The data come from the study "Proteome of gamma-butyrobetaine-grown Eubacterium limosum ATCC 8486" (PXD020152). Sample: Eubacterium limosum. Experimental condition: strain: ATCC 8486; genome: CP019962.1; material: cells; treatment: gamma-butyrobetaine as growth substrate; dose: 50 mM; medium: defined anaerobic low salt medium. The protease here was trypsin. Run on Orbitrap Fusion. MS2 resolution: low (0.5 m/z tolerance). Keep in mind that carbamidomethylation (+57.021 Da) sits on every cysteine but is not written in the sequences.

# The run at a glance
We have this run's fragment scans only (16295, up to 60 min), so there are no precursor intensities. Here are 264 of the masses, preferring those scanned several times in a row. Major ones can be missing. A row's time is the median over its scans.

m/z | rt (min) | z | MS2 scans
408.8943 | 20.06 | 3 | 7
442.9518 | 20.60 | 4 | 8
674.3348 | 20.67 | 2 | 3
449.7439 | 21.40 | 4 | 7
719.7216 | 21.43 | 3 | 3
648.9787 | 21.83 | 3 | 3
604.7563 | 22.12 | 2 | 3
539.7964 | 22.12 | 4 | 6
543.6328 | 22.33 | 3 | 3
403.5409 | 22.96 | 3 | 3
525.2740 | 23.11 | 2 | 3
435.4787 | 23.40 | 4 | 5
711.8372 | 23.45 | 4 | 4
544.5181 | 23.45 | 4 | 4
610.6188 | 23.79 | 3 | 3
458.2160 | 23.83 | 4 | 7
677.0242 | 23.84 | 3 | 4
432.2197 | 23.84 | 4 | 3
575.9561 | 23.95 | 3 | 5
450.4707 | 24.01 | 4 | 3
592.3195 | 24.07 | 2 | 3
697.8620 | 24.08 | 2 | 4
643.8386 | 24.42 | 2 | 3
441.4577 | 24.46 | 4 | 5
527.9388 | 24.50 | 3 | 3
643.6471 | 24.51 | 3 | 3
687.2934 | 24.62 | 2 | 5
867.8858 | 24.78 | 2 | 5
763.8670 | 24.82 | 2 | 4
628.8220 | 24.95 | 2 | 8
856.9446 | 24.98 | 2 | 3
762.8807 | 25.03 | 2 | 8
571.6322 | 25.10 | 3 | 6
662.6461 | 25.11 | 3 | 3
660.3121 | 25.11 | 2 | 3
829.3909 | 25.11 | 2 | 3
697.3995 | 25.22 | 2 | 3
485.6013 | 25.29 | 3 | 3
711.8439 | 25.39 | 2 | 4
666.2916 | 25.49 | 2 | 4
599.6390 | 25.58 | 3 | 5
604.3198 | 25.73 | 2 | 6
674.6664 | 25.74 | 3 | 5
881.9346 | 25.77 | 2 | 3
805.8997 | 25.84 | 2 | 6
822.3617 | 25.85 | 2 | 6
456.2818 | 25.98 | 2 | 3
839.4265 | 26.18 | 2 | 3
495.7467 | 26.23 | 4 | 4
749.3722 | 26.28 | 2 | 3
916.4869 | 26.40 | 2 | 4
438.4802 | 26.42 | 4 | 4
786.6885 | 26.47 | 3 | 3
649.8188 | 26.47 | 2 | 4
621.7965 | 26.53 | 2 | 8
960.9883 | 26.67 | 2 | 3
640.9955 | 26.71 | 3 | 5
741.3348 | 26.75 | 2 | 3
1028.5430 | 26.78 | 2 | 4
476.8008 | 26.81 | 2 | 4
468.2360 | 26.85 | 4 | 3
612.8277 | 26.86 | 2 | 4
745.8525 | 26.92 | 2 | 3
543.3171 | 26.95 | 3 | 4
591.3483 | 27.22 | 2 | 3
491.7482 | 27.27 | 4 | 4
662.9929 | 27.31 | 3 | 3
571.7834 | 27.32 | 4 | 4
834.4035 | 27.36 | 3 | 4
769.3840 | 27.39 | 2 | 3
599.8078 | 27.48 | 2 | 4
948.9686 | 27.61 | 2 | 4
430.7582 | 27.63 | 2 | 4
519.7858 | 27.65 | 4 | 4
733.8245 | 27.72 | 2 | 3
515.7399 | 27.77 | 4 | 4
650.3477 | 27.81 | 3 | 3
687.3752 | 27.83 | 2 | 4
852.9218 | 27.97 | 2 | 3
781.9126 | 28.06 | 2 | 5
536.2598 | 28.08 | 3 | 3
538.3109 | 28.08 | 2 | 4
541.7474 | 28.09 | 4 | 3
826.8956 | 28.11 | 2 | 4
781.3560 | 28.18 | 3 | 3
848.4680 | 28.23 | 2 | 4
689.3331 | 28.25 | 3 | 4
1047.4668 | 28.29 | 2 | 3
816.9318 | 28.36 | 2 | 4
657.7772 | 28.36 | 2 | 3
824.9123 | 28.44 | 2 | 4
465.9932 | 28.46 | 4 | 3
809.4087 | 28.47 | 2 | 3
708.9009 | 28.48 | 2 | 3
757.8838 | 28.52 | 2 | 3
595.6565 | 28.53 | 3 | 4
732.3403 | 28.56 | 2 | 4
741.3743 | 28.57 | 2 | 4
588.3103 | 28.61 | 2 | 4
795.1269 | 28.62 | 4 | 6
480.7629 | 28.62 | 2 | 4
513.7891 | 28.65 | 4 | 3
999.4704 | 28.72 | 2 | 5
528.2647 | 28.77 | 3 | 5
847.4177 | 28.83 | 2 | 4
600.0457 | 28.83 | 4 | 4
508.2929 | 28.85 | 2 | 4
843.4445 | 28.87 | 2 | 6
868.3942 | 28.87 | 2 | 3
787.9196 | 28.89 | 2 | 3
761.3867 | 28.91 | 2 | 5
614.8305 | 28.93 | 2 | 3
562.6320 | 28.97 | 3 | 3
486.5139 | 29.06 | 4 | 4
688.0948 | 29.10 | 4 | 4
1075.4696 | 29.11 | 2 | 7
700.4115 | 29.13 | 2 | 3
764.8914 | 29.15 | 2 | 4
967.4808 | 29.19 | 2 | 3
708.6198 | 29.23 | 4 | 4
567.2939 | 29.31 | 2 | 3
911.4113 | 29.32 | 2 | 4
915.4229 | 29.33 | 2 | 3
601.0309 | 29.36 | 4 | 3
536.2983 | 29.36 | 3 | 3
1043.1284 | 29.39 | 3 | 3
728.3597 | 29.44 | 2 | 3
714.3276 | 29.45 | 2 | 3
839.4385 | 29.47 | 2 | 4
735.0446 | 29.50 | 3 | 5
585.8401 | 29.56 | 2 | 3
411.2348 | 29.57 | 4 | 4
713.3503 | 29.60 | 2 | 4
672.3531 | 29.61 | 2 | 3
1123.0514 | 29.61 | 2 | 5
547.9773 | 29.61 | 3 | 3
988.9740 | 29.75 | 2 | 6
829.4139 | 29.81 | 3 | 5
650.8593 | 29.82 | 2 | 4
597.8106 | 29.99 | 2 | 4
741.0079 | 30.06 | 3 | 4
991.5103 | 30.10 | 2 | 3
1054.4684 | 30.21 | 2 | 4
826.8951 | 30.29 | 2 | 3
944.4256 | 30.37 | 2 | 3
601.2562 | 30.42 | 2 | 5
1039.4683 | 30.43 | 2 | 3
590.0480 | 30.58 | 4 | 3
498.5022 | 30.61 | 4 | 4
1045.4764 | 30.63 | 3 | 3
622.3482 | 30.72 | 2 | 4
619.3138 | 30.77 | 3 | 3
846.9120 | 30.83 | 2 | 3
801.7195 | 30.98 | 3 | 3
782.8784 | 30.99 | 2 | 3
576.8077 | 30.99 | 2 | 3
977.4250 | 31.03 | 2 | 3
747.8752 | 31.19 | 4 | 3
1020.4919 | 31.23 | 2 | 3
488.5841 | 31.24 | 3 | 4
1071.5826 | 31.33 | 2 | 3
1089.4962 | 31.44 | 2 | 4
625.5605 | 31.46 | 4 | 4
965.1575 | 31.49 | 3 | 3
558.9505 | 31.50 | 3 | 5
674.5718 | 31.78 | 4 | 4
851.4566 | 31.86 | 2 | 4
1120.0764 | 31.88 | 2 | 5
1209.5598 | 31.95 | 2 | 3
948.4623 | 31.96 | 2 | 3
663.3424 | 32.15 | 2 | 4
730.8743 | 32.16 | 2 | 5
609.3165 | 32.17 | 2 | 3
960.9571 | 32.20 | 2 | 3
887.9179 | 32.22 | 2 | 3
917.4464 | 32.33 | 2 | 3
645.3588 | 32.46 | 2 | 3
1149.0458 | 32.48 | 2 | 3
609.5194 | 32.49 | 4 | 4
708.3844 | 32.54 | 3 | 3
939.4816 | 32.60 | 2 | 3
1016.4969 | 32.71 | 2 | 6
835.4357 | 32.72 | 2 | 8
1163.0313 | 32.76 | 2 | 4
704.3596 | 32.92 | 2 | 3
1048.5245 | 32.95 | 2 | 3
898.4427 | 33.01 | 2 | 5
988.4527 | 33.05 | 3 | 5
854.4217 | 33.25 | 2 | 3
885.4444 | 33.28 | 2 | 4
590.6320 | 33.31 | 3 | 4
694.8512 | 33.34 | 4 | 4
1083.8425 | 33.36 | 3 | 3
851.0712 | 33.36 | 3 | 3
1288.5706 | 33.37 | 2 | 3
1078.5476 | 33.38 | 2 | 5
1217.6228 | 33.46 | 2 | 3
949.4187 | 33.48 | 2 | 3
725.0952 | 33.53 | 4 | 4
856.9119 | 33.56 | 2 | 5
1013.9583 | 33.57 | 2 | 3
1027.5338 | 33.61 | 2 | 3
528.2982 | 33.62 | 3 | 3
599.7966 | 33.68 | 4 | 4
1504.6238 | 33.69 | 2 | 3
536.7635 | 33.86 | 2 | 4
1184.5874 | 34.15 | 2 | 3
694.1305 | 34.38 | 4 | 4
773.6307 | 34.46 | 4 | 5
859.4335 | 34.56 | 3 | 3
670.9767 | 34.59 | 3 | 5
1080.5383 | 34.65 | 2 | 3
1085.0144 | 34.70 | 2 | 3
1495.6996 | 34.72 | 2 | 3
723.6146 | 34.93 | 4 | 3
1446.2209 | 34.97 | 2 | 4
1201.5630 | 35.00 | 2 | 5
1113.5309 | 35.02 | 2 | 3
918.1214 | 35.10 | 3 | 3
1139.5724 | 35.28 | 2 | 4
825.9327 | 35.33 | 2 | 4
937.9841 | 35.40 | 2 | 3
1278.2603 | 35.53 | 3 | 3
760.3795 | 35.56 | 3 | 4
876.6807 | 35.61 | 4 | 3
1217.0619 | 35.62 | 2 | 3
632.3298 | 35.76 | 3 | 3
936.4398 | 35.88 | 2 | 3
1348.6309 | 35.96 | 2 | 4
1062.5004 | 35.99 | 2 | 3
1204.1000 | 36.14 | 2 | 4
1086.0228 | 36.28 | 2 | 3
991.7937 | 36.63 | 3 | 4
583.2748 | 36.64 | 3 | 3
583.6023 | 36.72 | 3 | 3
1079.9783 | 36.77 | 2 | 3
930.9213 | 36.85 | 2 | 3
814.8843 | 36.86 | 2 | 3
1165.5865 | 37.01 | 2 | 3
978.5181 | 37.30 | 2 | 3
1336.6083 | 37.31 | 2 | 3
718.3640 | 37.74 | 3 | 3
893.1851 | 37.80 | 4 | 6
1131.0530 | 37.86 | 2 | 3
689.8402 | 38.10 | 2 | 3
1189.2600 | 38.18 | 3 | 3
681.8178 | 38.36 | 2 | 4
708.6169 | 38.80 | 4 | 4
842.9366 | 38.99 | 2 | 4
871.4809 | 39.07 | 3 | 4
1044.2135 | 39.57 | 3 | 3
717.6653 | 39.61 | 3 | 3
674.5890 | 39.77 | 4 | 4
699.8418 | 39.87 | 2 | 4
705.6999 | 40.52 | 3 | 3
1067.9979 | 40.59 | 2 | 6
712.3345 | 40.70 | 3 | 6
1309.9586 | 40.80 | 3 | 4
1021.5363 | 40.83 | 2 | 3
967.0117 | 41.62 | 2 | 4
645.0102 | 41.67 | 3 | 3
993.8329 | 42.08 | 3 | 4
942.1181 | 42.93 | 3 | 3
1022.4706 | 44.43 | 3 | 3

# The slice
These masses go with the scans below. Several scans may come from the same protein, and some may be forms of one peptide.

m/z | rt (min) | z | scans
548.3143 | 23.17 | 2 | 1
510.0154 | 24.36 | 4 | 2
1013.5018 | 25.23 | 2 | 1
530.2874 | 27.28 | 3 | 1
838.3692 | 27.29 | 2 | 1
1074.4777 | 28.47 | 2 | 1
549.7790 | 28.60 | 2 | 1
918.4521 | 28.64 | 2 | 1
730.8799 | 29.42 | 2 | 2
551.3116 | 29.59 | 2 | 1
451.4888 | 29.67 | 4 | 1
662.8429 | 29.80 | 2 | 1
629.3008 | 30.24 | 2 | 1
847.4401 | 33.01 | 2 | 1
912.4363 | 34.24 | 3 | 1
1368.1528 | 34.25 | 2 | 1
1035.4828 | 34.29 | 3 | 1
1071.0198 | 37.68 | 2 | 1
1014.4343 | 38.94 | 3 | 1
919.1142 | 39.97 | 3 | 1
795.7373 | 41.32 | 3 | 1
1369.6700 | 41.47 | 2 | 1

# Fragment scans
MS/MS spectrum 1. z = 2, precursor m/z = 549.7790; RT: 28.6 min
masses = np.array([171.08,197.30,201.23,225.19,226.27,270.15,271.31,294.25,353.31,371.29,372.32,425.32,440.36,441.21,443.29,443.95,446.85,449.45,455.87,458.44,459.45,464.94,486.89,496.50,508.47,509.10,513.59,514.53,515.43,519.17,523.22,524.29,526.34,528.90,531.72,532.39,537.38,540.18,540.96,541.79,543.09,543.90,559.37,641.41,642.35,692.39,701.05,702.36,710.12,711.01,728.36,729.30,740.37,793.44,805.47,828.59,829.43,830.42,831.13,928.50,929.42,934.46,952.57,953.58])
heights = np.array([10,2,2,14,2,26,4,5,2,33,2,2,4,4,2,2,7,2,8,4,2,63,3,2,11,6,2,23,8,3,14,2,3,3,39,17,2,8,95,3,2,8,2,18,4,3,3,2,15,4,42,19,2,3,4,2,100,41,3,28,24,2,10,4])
Proposed sequence: GLVTSTDMFK (0.99)
Protein: Fructose-bisphosphate aldolase (B2M23_09815, A0AAC9W332)
Marked peaks:
| m/z | ion |
|---|---|
| 171.08 | b2 |
| 270.15 | b3 |
| 294.25 | y2 |
| 353.31 | b4-H2O |
| 371.29 | b4 |
| 372.32 | b4 M+1 |
| 425.32 | y3 |
| 440.36 | b5-H2O |
| 455.87 | y8-H2O++ |
| 458.44 | b5 |
| 464.94 | y8++ |
| 523.22 | y4-NH3 |
| 524.29 | y4-NH3 M+1 |
| 540.18 | y4 |
| 540.96 | parent-H2O++ |
| 559.37 | b6 |
| 641.41 | y5 |
| 642.35 | y5 M+1 |
| 728.36 | y6 |
| 729.30 | y6 M+1 |
| 805.47 | b8 |
| 829.43 | y7 |
| 830.42 | y7 M+1 |
| 928.50 | y8 |
| 952.57 | b9 |
| 953.58 | b9 M+1 |

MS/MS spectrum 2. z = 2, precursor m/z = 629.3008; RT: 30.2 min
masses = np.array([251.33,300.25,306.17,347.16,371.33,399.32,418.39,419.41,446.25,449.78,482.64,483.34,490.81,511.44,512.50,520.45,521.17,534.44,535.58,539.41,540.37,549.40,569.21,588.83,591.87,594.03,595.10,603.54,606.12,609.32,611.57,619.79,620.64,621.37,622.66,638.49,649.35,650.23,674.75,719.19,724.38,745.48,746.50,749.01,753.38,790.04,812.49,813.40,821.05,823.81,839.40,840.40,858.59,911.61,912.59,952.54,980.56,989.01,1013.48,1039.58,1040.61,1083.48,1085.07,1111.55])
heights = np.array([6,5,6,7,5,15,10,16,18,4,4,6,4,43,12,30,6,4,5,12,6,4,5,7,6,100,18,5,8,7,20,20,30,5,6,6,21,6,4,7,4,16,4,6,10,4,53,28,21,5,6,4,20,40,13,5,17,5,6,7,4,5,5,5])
Proposed sequence: FAQVYDDLMR (0.99)
Protein: SAM-dependent methyltransferase (B2M23_10385, A0AAC9W3I3)
Marked peaks:
| m/z | ion |
|---|---|
| 306.17 | y2 |
| 347.16 | b3 |
| 418.39 | a4 |
| 419.41 | y3 |
| 446.25 | b4 |
| 511.44 | y8-H2O++ |
| 520.45 | y8++ |
| 534.44 | y4 |
| 609.32 | b5 |
| 620.64 | parent-H2O++ |
| 649.35 | y5 |
| 650.23 | y5 M+1 |
| 724.38 | b6 |
| 812.49 | y6 |
| 813.40 | y6 M+1 |
| 839.40 | b7 |
| 911.61 | y7 |
| 912.59 | y7 M+1 |
| 952.54 | b8 |
| 1039.58 | y8 |
| 1040.61 | y8 M+1 |
| 1083.48 | b9 |

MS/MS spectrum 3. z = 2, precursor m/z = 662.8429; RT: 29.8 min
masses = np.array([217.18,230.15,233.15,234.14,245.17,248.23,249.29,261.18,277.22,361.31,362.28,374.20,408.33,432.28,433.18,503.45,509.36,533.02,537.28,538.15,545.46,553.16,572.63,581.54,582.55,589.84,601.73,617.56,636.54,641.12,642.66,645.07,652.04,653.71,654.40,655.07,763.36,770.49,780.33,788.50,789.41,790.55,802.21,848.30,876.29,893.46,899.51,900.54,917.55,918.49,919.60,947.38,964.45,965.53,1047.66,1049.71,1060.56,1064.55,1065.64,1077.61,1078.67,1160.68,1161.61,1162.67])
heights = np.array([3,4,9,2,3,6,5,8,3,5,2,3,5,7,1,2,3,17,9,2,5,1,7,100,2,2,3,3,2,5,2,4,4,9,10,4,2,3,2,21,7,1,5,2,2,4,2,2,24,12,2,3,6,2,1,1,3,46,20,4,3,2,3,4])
Proposed sequence: YPFEENIALTK (0.99)
Protein: Fructose-bisphosphate aldolase (B2M23_09815, A0AAC9W332)
Marked peaks:
| m/z | ion |
|---|---|
| 230.15 | y2-H2O |
| 233.15 | a2 |
| 248.23 | y2 |
| 261.18 | b2 |
| 361.31 | y3 |
| 408.33 | b3 |
| 432.28 | y4 |
| 433.18 | y4 M+1 |
| 509.36 | a4 |
| 533.02 | y9++ |
| 537.28 | b4 |
| 538.15 | b4 M+1 |
| 545.46 | y5 |
| 581.54 | y10++ |
| 653.71 | parent-H2O++ |
| 763.36 | b6-NH3 |
| 770.49 | y7-H2O |
| 780.33 | b6 |
| 788.50 | y7 |
| 789.41 | y7 M+1 |
| 893.46 | b7 |
| 899.51 | y8-H2O |
| 917.55 | y8 |
| 918.49 | y8 M+1 |
| 947.38 | b8-NH3 |
| 964.45 | b8 |
| 965.53 | b8 M+1 |
| 1060.56 | b9-NH3 |
| 1064.55 | y9 |
| 1065.64 | y9 M+1 |
| 1077.61 | b9 |
| 1078.67 | b9 M+1 |

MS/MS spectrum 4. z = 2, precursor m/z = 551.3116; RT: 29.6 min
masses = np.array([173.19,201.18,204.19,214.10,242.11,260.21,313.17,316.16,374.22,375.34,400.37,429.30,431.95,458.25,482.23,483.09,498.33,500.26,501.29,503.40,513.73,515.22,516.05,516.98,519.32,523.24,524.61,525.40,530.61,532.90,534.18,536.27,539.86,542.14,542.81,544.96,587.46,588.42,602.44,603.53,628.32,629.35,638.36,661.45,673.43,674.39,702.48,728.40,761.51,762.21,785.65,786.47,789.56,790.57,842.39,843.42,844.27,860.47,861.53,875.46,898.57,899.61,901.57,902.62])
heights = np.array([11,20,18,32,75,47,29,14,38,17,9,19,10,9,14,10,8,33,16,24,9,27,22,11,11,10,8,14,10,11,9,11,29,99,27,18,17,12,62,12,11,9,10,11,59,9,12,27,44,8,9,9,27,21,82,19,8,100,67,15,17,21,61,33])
Proposed sequence: SLDLAVEGLGK (0.99)
Protein: Peptidase S8/S53 domain-containing protein (B2M23_05000, A0AAC9QSJ7)
Marked peaks:
| m/z | ion |
|---|---|
| 173.19 | a2 |
| 201.18 | b2 |
| 204.19 | y2 |
| 316.16 | b3 |
| 374.22 | y4 |
| 429.30 | b4 |
| 482.23 | b5-H2O |
| 500.26 | b5 |
| 503.40 | y5 |
| 542.14 | parent-H2O++ |
| 602.44 | y6 |
| 603.53 | y6 M+1 |
| 673.43 | y7 |
| 674.39 | y7 M+1 |
| 728.40 | b7 |
| 786.47 | y8 |
| 898.57 | b9 |
| 901.57 | y9 |
| 902.62 | y9 M+1 |

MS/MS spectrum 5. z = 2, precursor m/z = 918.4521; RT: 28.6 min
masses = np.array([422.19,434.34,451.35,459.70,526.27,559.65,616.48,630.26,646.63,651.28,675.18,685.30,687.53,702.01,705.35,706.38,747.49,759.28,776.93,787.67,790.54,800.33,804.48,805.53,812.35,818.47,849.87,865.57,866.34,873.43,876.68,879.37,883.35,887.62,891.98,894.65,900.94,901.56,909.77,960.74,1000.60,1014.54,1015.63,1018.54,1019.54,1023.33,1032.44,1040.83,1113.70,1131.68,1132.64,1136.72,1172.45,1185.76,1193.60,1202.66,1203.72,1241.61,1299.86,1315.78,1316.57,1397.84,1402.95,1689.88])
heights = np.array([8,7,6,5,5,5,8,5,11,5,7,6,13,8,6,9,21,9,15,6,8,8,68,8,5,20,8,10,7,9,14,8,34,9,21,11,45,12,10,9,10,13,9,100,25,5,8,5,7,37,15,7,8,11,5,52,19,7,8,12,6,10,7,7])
Proposed sequence: TGCDSLAITIGTSHGAFK (0.99)
Protein: Fructose-bisphosphate aldolase (B2M23_09815, A0AAC9W332)
Marked peaks:
| m/z | ion |
|---|---|
| 422.19 | y4 |
| 434.34 | b4 |
| 702.01 | y14++ |
| 705.35 | b7 |
| 747.49 | y7 |
| 790.54 | a8 |
| 800.33 | b8-H2O |
| 804.48 | y8 |
| 805.53 | y8 M+1 |
| 818.47 | b8 |
| 901.56 | b9-H2O |
| 909.77 | parent-H2O++ |
| 1000.60 | y10-H2O |
| 1014.54 | b10-H2O |
| 1015.63 | b10-H2O M+1 |
| 1018.54 | y10 |
| 1019.54 | y10 M+1 |
| 1032.44 | b10 |
| 1113.70 | y11-H2O |
| 1131.68 | y11 |
| 1132.64 | y11 M+1 |
| 1185.76 | y12-NH3 |
| 1202.66 | y12 |
| 1203.72 | y12 M+1 |
| 1315.78 | y13 |
| 1402.95 | y14 |
| 1689.88 | b17 |

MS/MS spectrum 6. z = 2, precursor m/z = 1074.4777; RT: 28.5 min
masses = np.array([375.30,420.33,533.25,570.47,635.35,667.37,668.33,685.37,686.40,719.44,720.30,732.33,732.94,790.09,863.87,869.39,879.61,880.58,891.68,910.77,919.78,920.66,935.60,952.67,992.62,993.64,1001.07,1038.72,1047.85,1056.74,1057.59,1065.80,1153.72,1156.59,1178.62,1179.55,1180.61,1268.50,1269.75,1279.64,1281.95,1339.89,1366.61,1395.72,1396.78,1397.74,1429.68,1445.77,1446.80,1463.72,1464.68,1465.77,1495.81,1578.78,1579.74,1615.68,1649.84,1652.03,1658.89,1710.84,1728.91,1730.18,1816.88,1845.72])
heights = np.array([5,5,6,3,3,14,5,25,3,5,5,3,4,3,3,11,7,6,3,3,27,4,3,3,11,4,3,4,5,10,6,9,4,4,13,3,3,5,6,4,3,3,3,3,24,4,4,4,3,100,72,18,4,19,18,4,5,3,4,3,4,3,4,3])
Proposed sequence: FYTSADPSTGELCGEISGEK (0.99)
Protein: Peptidase S8/S53 domain-containing protein (B2M23_05000, A0AAC9QSJ7)
Marked peaks:
| m/z | ion |
|---|---|
| 420.33 | y4 |
| 533.25 | y5 |
| 570.47 | b5 |
| 667.37 | b6-H2O |
| 685.37 | b6 |
| 686.40 | b6 M+1 |
| 719.44 | y7 |
| 732.33 | y14++ |
| 790.09 | y15++ |
| 869.39 | b8 |
| 879.61 | y8 |
| 919.78 | y18++ |
| 992.62 | y9 |
| 993.64 | y9 M+1 |
| 1001.07 | y19++ |
| 1065.80 | parent-H2O++ |
| 1156.59 | b11 |
| 1178.62 | y11 |
| 1179.55 | y11 M+1 |
| 1269.75 | b12 |
| 1279.64 | y12 |
| 1366.61 | y13 |
| 1429.68 | b13 |
| 1445.77 | y14-H2O |
| 1463.72 | y14 |
| 1464.68 | y14 M+1 |
| 1578.78 | y15 |
| 1579.74 | y15 M+1 |
| 1615.68 | b15 |
| 1649.84 | y16 |
| 1710.84 | b16-H2O |
| 1728.91 | b16 |

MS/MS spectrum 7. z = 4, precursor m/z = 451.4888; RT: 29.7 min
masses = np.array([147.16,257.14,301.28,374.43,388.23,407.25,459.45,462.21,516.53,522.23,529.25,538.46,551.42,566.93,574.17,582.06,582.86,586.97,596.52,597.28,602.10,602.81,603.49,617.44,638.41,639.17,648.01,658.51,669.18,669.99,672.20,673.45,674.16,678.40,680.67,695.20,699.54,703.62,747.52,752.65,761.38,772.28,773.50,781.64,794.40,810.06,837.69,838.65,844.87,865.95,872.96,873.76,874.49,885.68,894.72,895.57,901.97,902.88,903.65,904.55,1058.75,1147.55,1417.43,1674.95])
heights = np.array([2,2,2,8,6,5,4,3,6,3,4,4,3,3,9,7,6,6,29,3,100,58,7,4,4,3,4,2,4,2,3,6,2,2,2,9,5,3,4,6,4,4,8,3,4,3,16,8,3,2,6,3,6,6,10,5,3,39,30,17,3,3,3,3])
Proposed sequence: unassigned

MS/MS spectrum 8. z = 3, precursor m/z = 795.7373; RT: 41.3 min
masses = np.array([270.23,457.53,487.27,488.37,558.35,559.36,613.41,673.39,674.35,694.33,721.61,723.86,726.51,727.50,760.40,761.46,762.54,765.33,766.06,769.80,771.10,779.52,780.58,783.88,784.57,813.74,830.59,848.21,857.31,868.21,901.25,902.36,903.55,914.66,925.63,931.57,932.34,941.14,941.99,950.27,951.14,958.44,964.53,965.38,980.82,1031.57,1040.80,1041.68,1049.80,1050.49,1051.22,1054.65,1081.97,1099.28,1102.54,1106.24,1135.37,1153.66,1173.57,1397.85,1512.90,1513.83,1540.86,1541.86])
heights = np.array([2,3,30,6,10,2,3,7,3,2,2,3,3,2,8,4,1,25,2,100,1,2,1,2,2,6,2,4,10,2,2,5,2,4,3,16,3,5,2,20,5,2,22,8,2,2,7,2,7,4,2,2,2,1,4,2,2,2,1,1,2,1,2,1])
Proposed sequence: STVPDLLAGAEVLMDLSDAPNTR (0.99)
Protein: Peptidase S8/S53 domain-containing protein (B2M23_05000, A0AAC9QSJ7)
Marked peaks:
| m/z | ion |
|---|---|
| 270.23 | b3-H2O |
| 487.27 | y4 |
| 488.37 | y4 M+1 |
| 558.35 | y5 |
| 559.36 | y5 M+1 |
| 613.41 | b6 |
| 673.39 | y6 |
| 674.35 | y6 M+1 |
| 726.51 | b7 |
| 727.50 | b7 M+1 |
| 760.40 | y7 |
| 761.46 | y7 M+1 |
| 779.52 | b8-H2O |
| 780.58 | b8-H2O M+1 |
| 813.74 | b16++ |
| 848.21 | b17-H2O++ |
| 857.31 | b17++ |
| 914.66 | b18++ |
| 925.63 | b10 |
| 941.14 | b19-H2O++ |
| 950.27 | b19++ |
| 1049.80 | y20++ |
| 1102.54 | y10-NH3 |
| 1153.66 | b12 |

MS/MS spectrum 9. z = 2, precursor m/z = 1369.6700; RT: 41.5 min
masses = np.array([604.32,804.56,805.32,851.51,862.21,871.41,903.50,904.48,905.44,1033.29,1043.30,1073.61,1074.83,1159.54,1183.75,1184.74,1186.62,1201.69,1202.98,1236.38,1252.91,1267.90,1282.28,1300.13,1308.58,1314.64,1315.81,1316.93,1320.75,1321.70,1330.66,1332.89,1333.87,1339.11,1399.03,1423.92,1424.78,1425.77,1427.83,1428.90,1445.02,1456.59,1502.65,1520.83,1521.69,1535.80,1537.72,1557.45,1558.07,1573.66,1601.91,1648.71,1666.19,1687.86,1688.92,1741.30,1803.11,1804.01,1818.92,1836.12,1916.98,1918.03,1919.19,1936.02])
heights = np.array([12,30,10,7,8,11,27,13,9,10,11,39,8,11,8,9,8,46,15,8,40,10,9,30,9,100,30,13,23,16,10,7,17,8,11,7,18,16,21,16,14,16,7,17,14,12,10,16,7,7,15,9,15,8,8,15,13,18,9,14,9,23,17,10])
Proposed sequence: YAVGAFNVNDMEIIQGIVEAAQEEK (0.99)
Protein: Fructose-bisphosphate aldolase (B2M23_09815, A0AAC9W332)
Marked peaks:
| m/z | ion |
|---|---|
| 604.32 | y5 |
| 804.56 | b8-H2O or y7 |
| 903.50 | y8 |
| 904.48 | y8 M+1 |
| 1073.61 | y10 |
| 1183.75 | y11-H2O |
| 1184.74 | y11-NH3 |
| 1201.69 | y11 |
| 1252.91 | y23++ |
| 1314.64 | y12 |
| 1315.81 | y12 M+1 |
| 1424.78 | b13 |
| 1425.77 | b13 M+1 |
| 1427.83 | y13 |
| 1428.90 | y13 M+1 |
| 1520.83 | b14-NH3 |
| 1521.69 | b14-NH3 M+1 |
| 1537.72 | b14 |
| 1687.86 | y15 |
| 1688.92 | y15 M+1 |
| 1818.92 | b17-NH3 |
| 1916.98 | y17 |
| 1918.03 | b18-NH3 |
| 1919.19 | b18-NH3 M+1 |

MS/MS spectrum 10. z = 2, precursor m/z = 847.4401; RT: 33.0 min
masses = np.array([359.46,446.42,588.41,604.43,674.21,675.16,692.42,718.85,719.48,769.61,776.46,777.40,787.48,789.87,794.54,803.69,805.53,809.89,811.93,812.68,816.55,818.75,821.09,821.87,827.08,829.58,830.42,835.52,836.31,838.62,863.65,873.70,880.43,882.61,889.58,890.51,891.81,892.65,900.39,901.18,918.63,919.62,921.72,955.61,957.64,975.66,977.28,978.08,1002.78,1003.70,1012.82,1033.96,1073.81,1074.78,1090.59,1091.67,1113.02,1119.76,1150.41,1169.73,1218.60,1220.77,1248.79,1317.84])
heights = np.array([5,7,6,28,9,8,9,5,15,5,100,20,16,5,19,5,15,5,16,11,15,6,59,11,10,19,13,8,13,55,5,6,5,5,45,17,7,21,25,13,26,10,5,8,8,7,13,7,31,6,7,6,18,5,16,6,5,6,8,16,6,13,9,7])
Proposed sequence: LTDGSFALLGDGTSLAR (0.99)
Protein: Peptidase S8/S53 domain-containing protein (B2M23_05000, A0AAC9QSJ7)
Marked peaks:
| m/z | ion |
|---|---|
| 359.46 | y3 |
| 446.42 | y4 |
| 604.43 | y6 |
| 692.42 | b7 |
| 719.48 | y7 |
| 776.46 | y8 |
| 777.40 | y8 M+1 |
| 787.48 | b8-H2O |
| 805.53 | b8 |
| 838.62 | parent-H2O++ |
| 889.58 | y9 |
| 890.51 | y9 M+1 |
| 918.63 | b9 |
| 919.62 | b9 M+1 |
| 957.64 | b10-H2O |
| 975.66 | b10 |
| 1002.78 | y10 |
| 1003.70 | y10 M+1 |
| 1073.81 | y11 |
| 1074.78 | y11 M+1 |
| 1090.59 | b11 |
| 1091.67 | b11 M+1 |
| 1119.76 | a12 |
| 1220.77 | y12 |
| 1248.79 | b13 |
| 1317.84 | b14-H2O |

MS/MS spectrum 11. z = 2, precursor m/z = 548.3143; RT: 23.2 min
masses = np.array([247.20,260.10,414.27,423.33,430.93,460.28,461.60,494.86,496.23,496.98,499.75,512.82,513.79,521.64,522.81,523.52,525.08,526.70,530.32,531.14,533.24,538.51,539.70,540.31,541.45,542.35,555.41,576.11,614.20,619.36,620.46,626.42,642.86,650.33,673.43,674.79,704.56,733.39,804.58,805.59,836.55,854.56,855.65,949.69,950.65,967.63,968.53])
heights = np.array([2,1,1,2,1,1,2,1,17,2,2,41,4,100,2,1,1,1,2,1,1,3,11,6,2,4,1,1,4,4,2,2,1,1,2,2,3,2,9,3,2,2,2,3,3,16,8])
Proposed sequence: KYANPVYLK (0.99)
Protein: Fructose-bisphosphate aldolase (B2M23_09815, A0AAC9W332)
Marked peaks:
| m/z | ion |
|---|---|
| 423.33 | y3 |
| 539.70 | parent-H2O++ |
| 619.36 | y5 |
| 620.46 | y5 M+1 |
| 733.39 | y6 |
| 804.58 | y7 |
| 805.59 | y7 M+1 |
| 836.55 | b7 |
| 949.69 | b8 |
| 950.65 | y8-NH3 |
| 967.63 | y8 |
| 968.53 | y8 M+1 |

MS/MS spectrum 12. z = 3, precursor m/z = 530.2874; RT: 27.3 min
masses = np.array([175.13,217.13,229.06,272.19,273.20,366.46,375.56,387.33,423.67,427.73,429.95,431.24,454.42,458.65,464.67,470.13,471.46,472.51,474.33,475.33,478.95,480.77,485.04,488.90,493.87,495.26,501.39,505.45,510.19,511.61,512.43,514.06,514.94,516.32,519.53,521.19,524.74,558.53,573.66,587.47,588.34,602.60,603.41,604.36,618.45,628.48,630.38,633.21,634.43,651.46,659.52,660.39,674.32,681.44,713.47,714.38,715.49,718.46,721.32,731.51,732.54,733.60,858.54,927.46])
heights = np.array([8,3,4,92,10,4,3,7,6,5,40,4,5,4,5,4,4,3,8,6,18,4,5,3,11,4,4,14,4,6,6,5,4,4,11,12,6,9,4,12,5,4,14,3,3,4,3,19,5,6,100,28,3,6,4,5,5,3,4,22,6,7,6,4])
Proposed sequence: KVFVEQPQVFDPR (0.99)
Protein: Fructose-bisphosphate aldolase (B2M23_09815, A0AAC9W332)
Marked peaks:
| m/z | ion |
|---|---|
| 175.13 | y1 |
| 272.19 | y2 |
| 387.33 | y3 |
| 429.95 | y7++ |
| 474.33 | b4 |
| 478.95 | b8++ |
| 493.87 | y8++ |
| 516.32 | y4-H2O |
| 519.53 | b9-H2O++ |
| 558.53 | y9++ |
| 603.41 | b5 |
| 604.36 | b5 M+1 |
| 659.52 | b11++ |
| 681.44 | y11++ |
| 713.47 | b6-H2O |
| 858.54 | y7 |

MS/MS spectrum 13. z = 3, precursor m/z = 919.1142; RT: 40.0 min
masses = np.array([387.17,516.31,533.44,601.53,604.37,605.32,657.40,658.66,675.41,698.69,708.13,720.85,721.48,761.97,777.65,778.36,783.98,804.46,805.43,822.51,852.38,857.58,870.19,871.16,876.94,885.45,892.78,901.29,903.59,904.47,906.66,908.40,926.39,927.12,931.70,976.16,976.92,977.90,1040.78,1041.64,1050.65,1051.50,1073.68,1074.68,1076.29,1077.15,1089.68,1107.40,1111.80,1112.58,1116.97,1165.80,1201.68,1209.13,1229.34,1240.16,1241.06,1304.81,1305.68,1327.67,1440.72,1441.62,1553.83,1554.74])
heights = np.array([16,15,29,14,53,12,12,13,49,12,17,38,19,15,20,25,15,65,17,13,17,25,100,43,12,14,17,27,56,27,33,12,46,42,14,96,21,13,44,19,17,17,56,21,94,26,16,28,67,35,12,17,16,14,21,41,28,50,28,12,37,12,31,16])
Proposed sequence: YAVGAFNVNDM(ox)EIIQGIVEAAQEEK isolated at M+1 (0.90)
Protein: Fructose-bisphosphate aldolase (B2M23_09815, A0AAC9W332)
Marked peaks:
| m/z | ion |
|---|---|
| 387.17 | y3-H2O |
| 516.31 | y4-NH3 |
| 533.44 | y4 |
| 601.53 | y11++ |
| 604.37 | y5 |
| 605.32 | y5 M+1 |
| 657.40 | y6-H2O |
| 675.41 | y6 |
| 720.85 | b13++ |
| 777.65 | b14++ |
| 804.46 | y7 |
| 822.51 | b8 |
| 852.38 | y15++ |
| 870.19 | b16++ |
| 885.45 | y8-H2O |
| 903.59 | y8 |
| 904.47 | y8 M+1 |
| 926.39 | b17++ |
| 976.16 | b18++ |
| 1040.78 | b19++ |
| 1073.68 | y10 or y19++ |
| 1076.29 | b20++ |
| 1111.80 | b21++ |
| 1201.68 | y11 |
| 1240.16 | b23++ |
| 1304.81 | b24++ |
| 1327.67 | b12 |
| 1440.72 | b13 |
| 1441.62 | b13 M+1 |
| 1553.83 | b14 |
| 1554.74 | b14 M+1 |

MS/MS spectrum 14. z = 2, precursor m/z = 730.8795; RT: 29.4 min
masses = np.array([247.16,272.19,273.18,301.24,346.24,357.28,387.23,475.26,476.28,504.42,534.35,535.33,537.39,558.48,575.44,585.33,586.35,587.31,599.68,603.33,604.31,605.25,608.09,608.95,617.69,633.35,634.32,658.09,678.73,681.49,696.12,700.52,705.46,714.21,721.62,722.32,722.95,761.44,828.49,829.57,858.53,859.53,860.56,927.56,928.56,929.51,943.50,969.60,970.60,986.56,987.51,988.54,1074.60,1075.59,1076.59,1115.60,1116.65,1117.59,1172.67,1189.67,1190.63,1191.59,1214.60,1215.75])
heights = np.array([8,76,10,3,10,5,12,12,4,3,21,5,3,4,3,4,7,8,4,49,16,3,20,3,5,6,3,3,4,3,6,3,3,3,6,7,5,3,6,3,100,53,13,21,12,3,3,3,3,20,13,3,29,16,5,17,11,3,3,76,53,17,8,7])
Compared with scan 12, the neutral mass is about 128.10 Da lighter. The peaks in common include scan 12's y2, y3, y7, y9++ and y11++. Moved by the same mass: scan 12's b4 to 346.24 (b3 here), b5 to 475.26 (b4 here).
Proposed sequence: VFVEQPQVFDPR (0.99)
Protein: Fructose-bisphosphate aldolase (B2M23_09815, A0AAC9W332)
Marked peaks:
| m/z | ion |
|---|---|
| 247.16 | b2 |
| 272.19 | y2 |
| 346.24 | b3 |
| 387.23 | y3 |
| 475.26 | b4 |
| 476.28 | b4 M+1 |
| 534.35 | y4 |
| 535.33 | y4 M+1 |
| 558.48 | y9++ |
| 575.44 | a5 |
| 585.33 | b5-H2O |
| 586.35 | b5-NH3 |
| 603.33 | b5 |
| 604.31 | b5 M+1 |
| 608.09 | y10++ |
| 633.35 | y5 |
| 634.32 | y5 M+1 |
| 681.49 | y11++ |
| 700.52 | b6 |
| 761.44 | y6 |
| 828.49 | b7 |
| 829.57 | b7 M+1 |
| 858.53 | y7 |
| 859.53 | y7 M+1 |
| 927.56 | b8 |
| 928.56 | b8 M+1 |
| 969.60 | y8-NH3 |
| 986.56 | y8 |
| 987.51 | y8 M+1 |
| 1074.60 | b9 |
| 1075.59 | b9 M+1 |
| 1115.60 | y9 |
| 1116.65 | y9 M+1 |
| 1172.67 | b10-NH3 |
| 1189.67 | b10 |
| 1190.63 | b10 M+1 |
| 1214.60 | y10 |
| 1215.75 | y10 M+1 |

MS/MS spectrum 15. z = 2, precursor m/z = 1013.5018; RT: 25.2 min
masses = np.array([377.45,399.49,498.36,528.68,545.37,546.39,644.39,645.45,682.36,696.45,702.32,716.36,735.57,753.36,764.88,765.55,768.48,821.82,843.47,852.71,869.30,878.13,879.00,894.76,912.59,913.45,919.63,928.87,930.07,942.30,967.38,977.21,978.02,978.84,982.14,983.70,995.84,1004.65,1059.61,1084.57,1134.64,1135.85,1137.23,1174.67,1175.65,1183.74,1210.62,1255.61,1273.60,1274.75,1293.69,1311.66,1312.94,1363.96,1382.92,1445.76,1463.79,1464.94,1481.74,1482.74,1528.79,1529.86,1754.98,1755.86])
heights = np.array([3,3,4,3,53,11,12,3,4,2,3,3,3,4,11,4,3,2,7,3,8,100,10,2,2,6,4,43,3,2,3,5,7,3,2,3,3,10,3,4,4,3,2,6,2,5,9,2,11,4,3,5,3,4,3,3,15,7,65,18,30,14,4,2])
Proposed sequence: AVTPEPSAVDTDGAAVPAETK (0.99)
Protein: Peptidase S8/S53 domain-containing protein (B2M23_05000, A0AAC9QSJ7)
Marked peaks:
| m/z | ion |
|---|---|
| 498.36 | b5 |
| 545.37 | y5 |
| 546.39 | y5 M+1 |
| 644.39 | y6 |
| 645.45 | y6 M+1 |
| 682.36 | b7 |
| 716.36 | y15++ |
| 753.36 | b8 |
| 764.88 | y16++ |
| 768.48 | y8-H2O |
| 843.47 | y9 |
| 878.13 | y18++ |
| 928.87 | y19++ |
| 967.38 | b10 |
| 978.02 | y20++ |
| 1004.65 | parent-H2O++ |
| 1059.61 | y11 |
| 1174.67 | y12 |
| 1175.65 | y12 M+1 |
| 1255.61 | y13-H2O |
| 1273.60 | y13 |
| 1274.75 | y13 M+1 |
| 1293.69 | b14-H2O |
| 1311.66 | b14 |
| 1463.79 | b16-H2O |
| 1464.94 | b16-H2O M+1 |
| 1481.74 | b16 |
| 1482.74 | b16 M+1 |
| 1528.79 | y16 |
| 1529.86 | y16 M+1 |
| 1754.98 | y18 |
| 1755.86 | y18 M+1 |

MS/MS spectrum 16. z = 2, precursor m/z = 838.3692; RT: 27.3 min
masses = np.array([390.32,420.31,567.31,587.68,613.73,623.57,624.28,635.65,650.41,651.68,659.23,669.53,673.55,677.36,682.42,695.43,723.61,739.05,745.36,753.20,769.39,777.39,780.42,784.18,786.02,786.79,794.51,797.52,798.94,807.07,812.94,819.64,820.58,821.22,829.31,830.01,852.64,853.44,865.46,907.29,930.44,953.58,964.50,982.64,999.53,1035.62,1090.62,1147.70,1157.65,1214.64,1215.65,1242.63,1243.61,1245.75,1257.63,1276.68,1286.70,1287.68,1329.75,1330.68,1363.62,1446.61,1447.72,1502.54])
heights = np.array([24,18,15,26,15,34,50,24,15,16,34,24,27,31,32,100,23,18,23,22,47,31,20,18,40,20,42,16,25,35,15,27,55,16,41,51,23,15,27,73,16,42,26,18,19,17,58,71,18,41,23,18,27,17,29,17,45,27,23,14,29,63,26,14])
Proposed sequence: SCVDGGFTSVM(ox)IDGSK (0.90)
Protein: Fructose-bisphosphate aldolase (B2M23_09815, A0AAC9W332)
Marked peaks:
| m/z | ion |
|---|---|
| 829.31 | parent-H2O++ |
| 852.64 | y8 |
| 953.58 | y9 |
| 1157.65 | y11 |
| 1214.64 | y12 |
| 1215.65 | y12 M+1 |
| 1329.75 | y13 |
| 1330.68 | y13 M+1 |

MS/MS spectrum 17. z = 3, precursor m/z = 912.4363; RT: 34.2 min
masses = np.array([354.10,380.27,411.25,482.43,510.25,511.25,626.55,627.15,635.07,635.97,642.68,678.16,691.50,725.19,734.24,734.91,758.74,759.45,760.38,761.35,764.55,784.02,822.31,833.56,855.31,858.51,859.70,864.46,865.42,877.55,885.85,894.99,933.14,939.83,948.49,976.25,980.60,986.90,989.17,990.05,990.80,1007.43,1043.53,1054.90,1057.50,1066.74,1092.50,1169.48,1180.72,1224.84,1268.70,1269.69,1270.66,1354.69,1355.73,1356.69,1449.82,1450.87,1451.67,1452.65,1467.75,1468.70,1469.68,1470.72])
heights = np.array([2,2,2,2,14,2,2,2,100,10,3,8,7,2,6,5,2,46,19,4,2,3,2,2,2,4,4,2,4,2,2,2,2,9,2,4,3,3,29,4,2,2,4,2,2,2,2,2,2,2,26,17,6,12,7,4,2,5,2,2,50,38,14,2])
Proposed sequence: EFVDLCNQYGGAIPGAQGVPENMLR (0.90)
Protein: Fructose-bisphosphate aldolase (B2M23_09815, A0AAC9W332)
Marked peaks:
| m/z | ion |
|---|---|
| 635.07 | y12++ |
| 678.16 | b12++ |
| 691.50 | y13++ |
| 759.45 | y6 |
| 760.38 | y6 M+1 |
| 784.02 | y16++ |
| 858.51 | y7 |
| 865.42 | y17++ |
| 939.83 | b18++ |
| 989.17 | b19++ |
| 1043.53 | y9 |
| 1066.74 | y20++ |
| 1169.48 | b9 |
| 1180.72 | y22++ |
| 1224.84 | b23++ |
| 1268.70 | y12 |
| 1269.69 | y12 M+1 |
| 1354.69 | b12 |
| 1355.73 | b12 M+1 |
| 1467.75 | b13 |
| 1468.70 | b13 M+1 |

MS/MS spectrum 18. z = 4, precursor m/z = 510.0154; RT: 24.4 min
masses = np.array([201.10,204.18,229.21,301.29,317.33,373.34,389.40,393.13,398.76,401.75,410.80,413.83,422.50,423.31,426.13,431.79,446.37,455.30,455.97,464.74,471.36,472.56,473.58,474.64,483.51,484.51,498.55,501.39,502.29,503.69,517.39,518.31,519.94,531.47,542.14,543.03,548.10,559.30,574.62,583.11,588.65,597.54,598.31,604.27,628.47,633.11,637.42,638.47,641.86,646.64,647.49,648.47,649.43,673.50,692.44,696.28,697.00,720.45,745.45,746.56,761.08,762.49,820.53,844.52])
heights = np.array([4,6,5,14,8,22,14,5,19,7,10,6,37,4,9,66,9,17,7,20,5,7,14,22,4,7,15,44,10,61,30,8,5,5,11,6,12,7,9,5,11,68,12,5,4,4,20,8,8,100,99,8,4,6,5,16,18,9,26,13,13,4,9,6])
Proposed sequence: KVADYAHDHGVVVEAELGK (0.99)
Protein: Fructose-bisphosphate aldolase (B2M23_09815, A0AAC9W332)
Marked peaks:
| m/z | ion |
|---|---|
| 204.18 | y2 |
| 317.33 | y3 |
| 373.34 | y7++ |
| 398.76 | b11+++ |
| 431.79 | b12+++ |
| 446.37 | y4 |
| 472.56 | y9++ |
| 517.39 | y5 |
| 518.31 | y5 M+1 |
| 542.14 | y15+++ |
| 548.10 | b10++ |
| 559.30 | b5-H2O |
| 574.62 | b16+++ or y16-H2O+++ |
| 597.54 | b11++ |
| 628.47 | y6-H2O |
| 646.64 | y6 or b12++ |
| 696.28 | b13++ |
| 745.45 | y7 |
| 746.56 | y7 M+1 |
| 761.08 | b14++ |
| 844.52 | y8 |

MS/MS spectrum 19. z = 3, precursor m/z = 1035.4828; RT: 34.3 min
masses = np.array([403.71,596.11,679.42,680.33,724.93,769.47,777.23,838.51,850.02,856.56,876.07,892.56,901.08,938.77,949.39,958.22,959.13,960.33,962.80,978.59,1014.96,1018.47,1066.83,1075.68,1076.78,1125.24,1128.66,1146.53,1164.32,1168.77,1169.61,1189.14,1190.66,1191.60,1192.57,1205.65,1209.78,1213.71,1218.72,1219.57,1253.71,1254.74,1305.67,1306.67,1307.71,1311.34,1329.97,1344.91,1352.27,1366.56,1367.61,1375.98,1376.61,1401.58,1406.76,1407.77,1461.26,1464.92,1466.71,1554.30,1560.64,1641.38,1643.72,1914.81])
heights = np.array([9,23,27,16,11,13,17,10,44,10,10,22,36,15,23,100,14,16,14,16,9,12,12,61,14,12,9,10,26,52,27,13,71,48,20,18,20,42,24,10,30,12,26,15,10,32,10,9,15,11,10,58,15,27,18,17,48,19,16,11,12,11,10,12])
Proposed sequence: LAGIEDAVSVGDHEASFTDPDEAVEFVER (0.99)
Protein: Fructose-bisphosphate aldolase (B2M23_09815, A0AAC9W332)
Marked peaks:
| m/z | ion |
|---|---|
| 596.11 | y10++ |
| 679.42 | y5 |
| 680.33 | y5 M+1 |
| 769.47 | b8 |
| 838.51 | b9-H2O |
| 850.02 | b17++ |
| 856.56 | b9 |
| 958.22 | b19++ |
| 978.59 | y8 |
| 1075.68 | y19++ |
| 1125.24 | y20++ |
| 1128.66 | b22++ |
| 1164.32 | b23++ |
| 1168.77 | y21++ |
| 1190.66 | y10 |
| 1191.60 | y10 M+1 |
| 1213.71 | b24++ |
| 1253.71 | y23++ |
| 1305.67 | y11 |
| 1306.67 | y11 M+1 |
| 1311.34 | y24++ |
| 1375.98 | y25++ |
| 1401.58 | b27++ |
| 1406.76 | y12 |
| 1407.77 | y12 M+1 |
| 1914.81 | b19 |

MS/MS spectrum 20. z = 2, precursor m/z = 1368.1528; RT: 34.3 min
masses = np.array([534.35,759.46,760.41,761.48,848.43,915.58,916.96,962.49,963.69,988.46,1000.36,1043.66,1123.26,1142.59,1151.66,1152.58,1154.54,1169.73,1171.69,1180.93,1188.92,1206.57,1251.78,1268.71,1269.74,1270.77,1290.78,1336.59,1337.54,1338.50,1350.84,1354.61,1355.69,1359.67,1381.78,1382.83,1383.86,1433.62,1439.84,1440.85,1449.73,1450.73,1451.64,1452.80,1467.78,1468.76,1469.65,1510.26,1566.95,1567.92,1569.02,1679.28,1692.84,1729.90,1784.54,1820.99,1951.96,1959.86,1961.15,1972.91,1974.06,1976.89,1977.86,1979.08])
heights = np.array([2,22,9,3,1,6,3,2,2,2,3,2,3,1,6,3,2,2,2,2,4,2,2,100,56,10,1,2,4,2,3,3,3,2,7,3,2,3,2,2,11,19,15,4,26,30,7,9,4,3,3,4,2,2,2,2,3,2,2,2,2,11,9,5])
The same neutral mass as scan 17, at another charge and at about the same time. The peaks in common include scan 17's b9, b12, b13, y6, y9 and y12.
Proposed sequence: EFVDLCNQYGGAIPGAQGVPENMLR (0.99)
Protein: Fructose-bisphosphate aldolase (B2M23_09815, A0AAC9W332)
Marked peaks:
| m/z | ion |
|---|---|
| 759.46 | y6 |
| 760.41 | y6 M+1 |
| 915.58 | y8 |
| 988.46 | b8-H2O |
| 1043.66 | y9 |
| 1123.26 | y21++ |
| 1151.66 | b9-H2O |
| 1169.73 | b9 |
| 1171.69 | y11 |
| 1268.71 | y12 |
| 1269.74 | y12 M+1 |
| 1336.59 | b12-H2O |
| 1337.54 | b12-NH3 |
| 1338.50 | b12-NH3 M+1 |
| 1354.61 | b12 |
| 1355.69 | b12 M+1 |
| 1381.78 | y13 |
| 1382.83 | y13 M+1 |
| 1449.73 | b13-H2O |
| 1450.73 | b13-NH3 |
| 1451.64 | b13-NH3 M+1 |
| 1467.78 | b13 |
| 1566.95 | y16 |
| 1567.92 | y16 M+1 |
| 1692.84 | b16 |
| 1820.99 | b17 |
| 1976.89 | b19 |
| 1977.86 | b19 M+1 |

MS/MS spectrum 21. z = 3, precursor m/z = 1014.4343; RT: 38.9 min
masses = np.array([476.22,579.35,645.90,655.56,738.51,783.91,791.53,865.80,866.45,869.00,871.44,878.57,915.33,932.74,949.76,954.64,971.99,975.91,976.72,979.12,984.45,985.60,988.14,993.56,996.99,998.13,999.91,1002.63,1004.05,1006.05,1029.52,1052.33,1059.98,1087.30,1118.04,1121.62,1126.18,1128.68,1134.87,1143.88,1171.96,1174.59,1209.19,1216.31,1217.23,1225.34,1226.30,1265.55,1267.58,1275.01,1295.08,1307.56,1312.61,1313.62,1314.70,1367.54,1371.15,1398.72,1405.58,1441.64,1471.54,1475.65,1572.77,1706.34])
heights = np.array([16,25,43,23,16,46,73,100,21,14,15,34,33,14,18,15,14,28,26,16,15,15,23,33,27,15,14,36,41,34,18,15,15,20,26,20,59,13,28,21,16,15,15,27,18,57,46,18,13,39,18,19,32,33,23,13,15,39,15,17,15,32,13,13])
Proposed sequence: DNTYVYDLDNVYCVWENSPDFEAGR (0.99)
Protein: SAM-dependent methyltransferase (B2M23_10385, A0AAC9W3I3)
Marked peaks:
| m/z | ion |
|---|---|
| 476.22 | b4-H2O |
| 579.35 | y5 |
| 738.51 | b12++ |
| 783.91 | y13++ |
| 791.53 | y7 |
| 865.80 | y14++ |
| 871.44 | b7 |
| 878.57 | y8 |
| 915.33 | y15++ |
| 971.99 | y16++ |
| 984.45 | b8 |
| 1029.52 | y17++ |
| 1121.62 | y10 |
| 1126.18 | b18++ |
| 1143.88 | y19++ |
| 1174.59 | b19++ |
| 1225.34 | y20++ |
| 1275.01 | y21++ |
| 1307.56 | y11 |
| 1312.61 | b11 |
| 1313.62 | b11 M+1 |
| 1405.58 | b23++ |
| 1475.65 | b12 |

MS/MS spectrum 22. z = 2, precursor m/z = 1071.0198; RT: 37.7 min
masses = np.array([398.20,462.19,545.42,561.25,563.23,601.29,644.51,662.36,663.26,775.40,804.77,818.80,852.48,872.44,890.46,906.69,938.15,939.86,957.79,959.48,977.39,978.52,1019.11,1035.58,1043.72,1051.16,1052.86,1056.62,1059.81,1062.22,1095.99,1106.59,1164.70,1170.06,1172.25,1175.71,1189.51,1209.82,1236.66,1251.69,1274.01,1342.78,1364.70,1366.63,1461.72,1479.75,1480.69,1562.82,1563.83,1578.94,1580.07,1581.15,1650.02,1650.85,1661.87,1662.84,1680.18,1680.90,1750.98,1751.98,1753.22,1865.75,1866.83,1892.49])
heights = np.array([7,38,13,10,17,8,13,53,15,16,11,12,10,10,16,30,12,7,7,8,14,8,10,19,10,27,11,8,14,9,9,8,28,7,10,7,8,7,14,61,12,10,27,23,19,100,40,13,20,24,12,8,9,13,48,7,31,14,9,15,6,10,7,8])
Proposed sequence: GYAVTAVDLSEEMLTVADEK (0.99)
Protein: SAM-dependent methyltransferase (B2M23_10385, A0AAC9W3I3)
Marked peaks:
| m/z | ion |
|---|---|
| 462.19 | y4 |
| 545.42 | b6-H2O |
| 561.25 | y5 |
| 563.23 | b6 |
| 644.51 | b7-H2O or y6-H2O |
| 662.36 | y6 or b7 |
| 775.40 | y7 |
| 872.44 | b9-H2O |
| 890.46 | b9 |
| 906.69 | y8 |
| 959.48 | b10-H2O |
| 977.39 | b10 |
| 978.52 | b10 M+1 |
| 1035.58 | y9 |
| 1062.22 | parent-H2O++ |
| 1106.59 | b11 |
| 1164.70 | y10 |
| 1251.69 | y11 |
| 1364.70 | y12 |
| 1366.63 | b13 |
| 1461.72 | b14-H2O or y13-H2O |
| 1479.75 | y13 |
| 1480.69 | y13 M+1 |
| 1562.82 | b15-H2O |
| 1578.94 | y14 |
| 1580.07 | y14 M+1 |
| 1650.02 | y15 |
| 1661.87 | b16-H2O |
| 1662.84 | b16-H2O M+1 |
| 1750.98 | y16 or b17 |
| 1865.75 | b18 |
| 1866.83 | b18 M+1 |

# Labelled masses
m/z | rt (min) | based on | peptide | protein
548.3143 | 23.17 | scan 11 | KYANPVYLK | Fructose-bisphosphate aldolase (A0AAC9W332)
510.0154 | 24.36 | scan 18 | KVADYAHDHGVVVEAELGK | Fructose-bisphosphate aldolase (A0AAC9W332)
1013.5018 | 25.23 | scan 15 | AVTPEPSAVDTDGAAVPAETK | Peptidase S8/S53 domain-containing protein (A0AAC9QSJ7)
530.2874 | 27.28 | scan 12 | KVFVEQPQVFDPR | Fructose-bisphosphate aldolase (A0AAC9W332)
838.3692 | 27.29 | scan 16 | SCVDGGFTSVM(ox)IDGSK | Fructose-bisphosphate aldolase (A0AAC9W332)
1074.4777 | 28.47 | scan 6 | FYTSADPSTGELCGEISGEK | Peptidase S8/S53 domain-containing protein (A0AAC9QSJ7)
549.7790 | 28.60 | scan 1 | GLVTSTDMFK | Fructose-bisphosphate aldolase (A0AAC9W332)
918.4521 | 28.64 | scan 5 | TGCDSLAITIGTSHGAFK | Fructose-bisphosphate aldolase (A0AAC9W332)
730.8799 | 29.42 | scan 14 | VFVEQPQVFDPR | Fructose-bisphosphate aldolase (A0AAC9W332)
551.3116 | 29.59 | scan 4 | SLDLAVEGLGK | Peptidase S8/S53 domain-containing protein (A0AAC9QSJ7)
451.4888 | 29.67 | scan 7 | no label | -
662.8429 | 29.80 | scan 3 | YPFEENIALTK | Fructose-bisphosphate aldolase (A0AAC9W332)
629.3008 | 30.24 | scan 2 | FAQVYDDLMR | SAM-dependent methyltransferase (A0AAC9W3I3)
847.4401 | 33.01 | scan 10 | LTDGSFALLGDGTSLAR | Peptidase S8/S53 domain-containing protein (A0AAC9QSJ7)
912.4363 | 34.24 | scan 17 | EFVDLCNQYGGAIPGAQGVPENMLR | Fructose-bisphosphate aldolase (A0AAC9W332)
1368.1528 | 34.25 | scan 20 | EFVDLCNQYGGAIPGAQGVPENMLR | Fructose-bisphosphate aldolase (A0AAC9W332)
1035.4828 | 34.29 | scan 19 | LAGIEDAVSVGDHEASFTDPDEAVEFVER | Fructose-bisphosphate aldolase (A0AAC9W332)
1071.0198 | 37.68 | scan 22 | GYAVTAVDLSEEMLTVADEK | SAM-dependent methyltransferase (A0AAC9W3I3)
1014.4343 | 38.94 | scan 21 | DNTYVYDLDNVYCVWENSPDFEAGR | SAM-dependent methyltransferase (A0AAC9W3I3)
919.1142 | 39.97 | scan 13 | YAVGAFNVNDM(ox)EIIQGIVEAAQEEK isolated at M+1 | Fructose-bisphosphate aldolase (A0AAC9W332)
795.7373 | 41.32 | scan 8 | STVPDLLAGAEVLMDLSDAPNTR | Peptidase S8/S53 domain-containing protein (A0AAC9QSJ7)
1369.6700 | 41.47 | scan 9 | YAVGAFNVNDMEIIQGIVEAAQEEK | Fructose-bisphosphate aldolase (A0AAC9W332)

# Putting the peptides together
- Scans 1, 3, 5, 9, 11, 12, 13, 14, 16, 17, 18, 19 and 20: 11 peptides of Fructose-bisphosphate aldolase (B2M23_09815, A0AAC9W332). These scans cover residues 2-11, 18-42, 55-63, 92-184, 219-243 and 269-281 of its 309 residues.
- Scans 2, 21 and 22: 3 peptides of SAM-dependent methyltransferase (B2M23_10385, A0AAC9W3I3). These scans cover residues 5-14, 57-76 and 153-177 of its 247 residues.
- Scans 4, 6, 8, 10 and 15: 5 peptides of Peptidase S8/S53 domain-containing protein (B2M23_05000, A0AAC9QSJ7). These scans cover residues 55-77, 134-154, 343-353, 450-469 and 530-546 of its 1122 residues.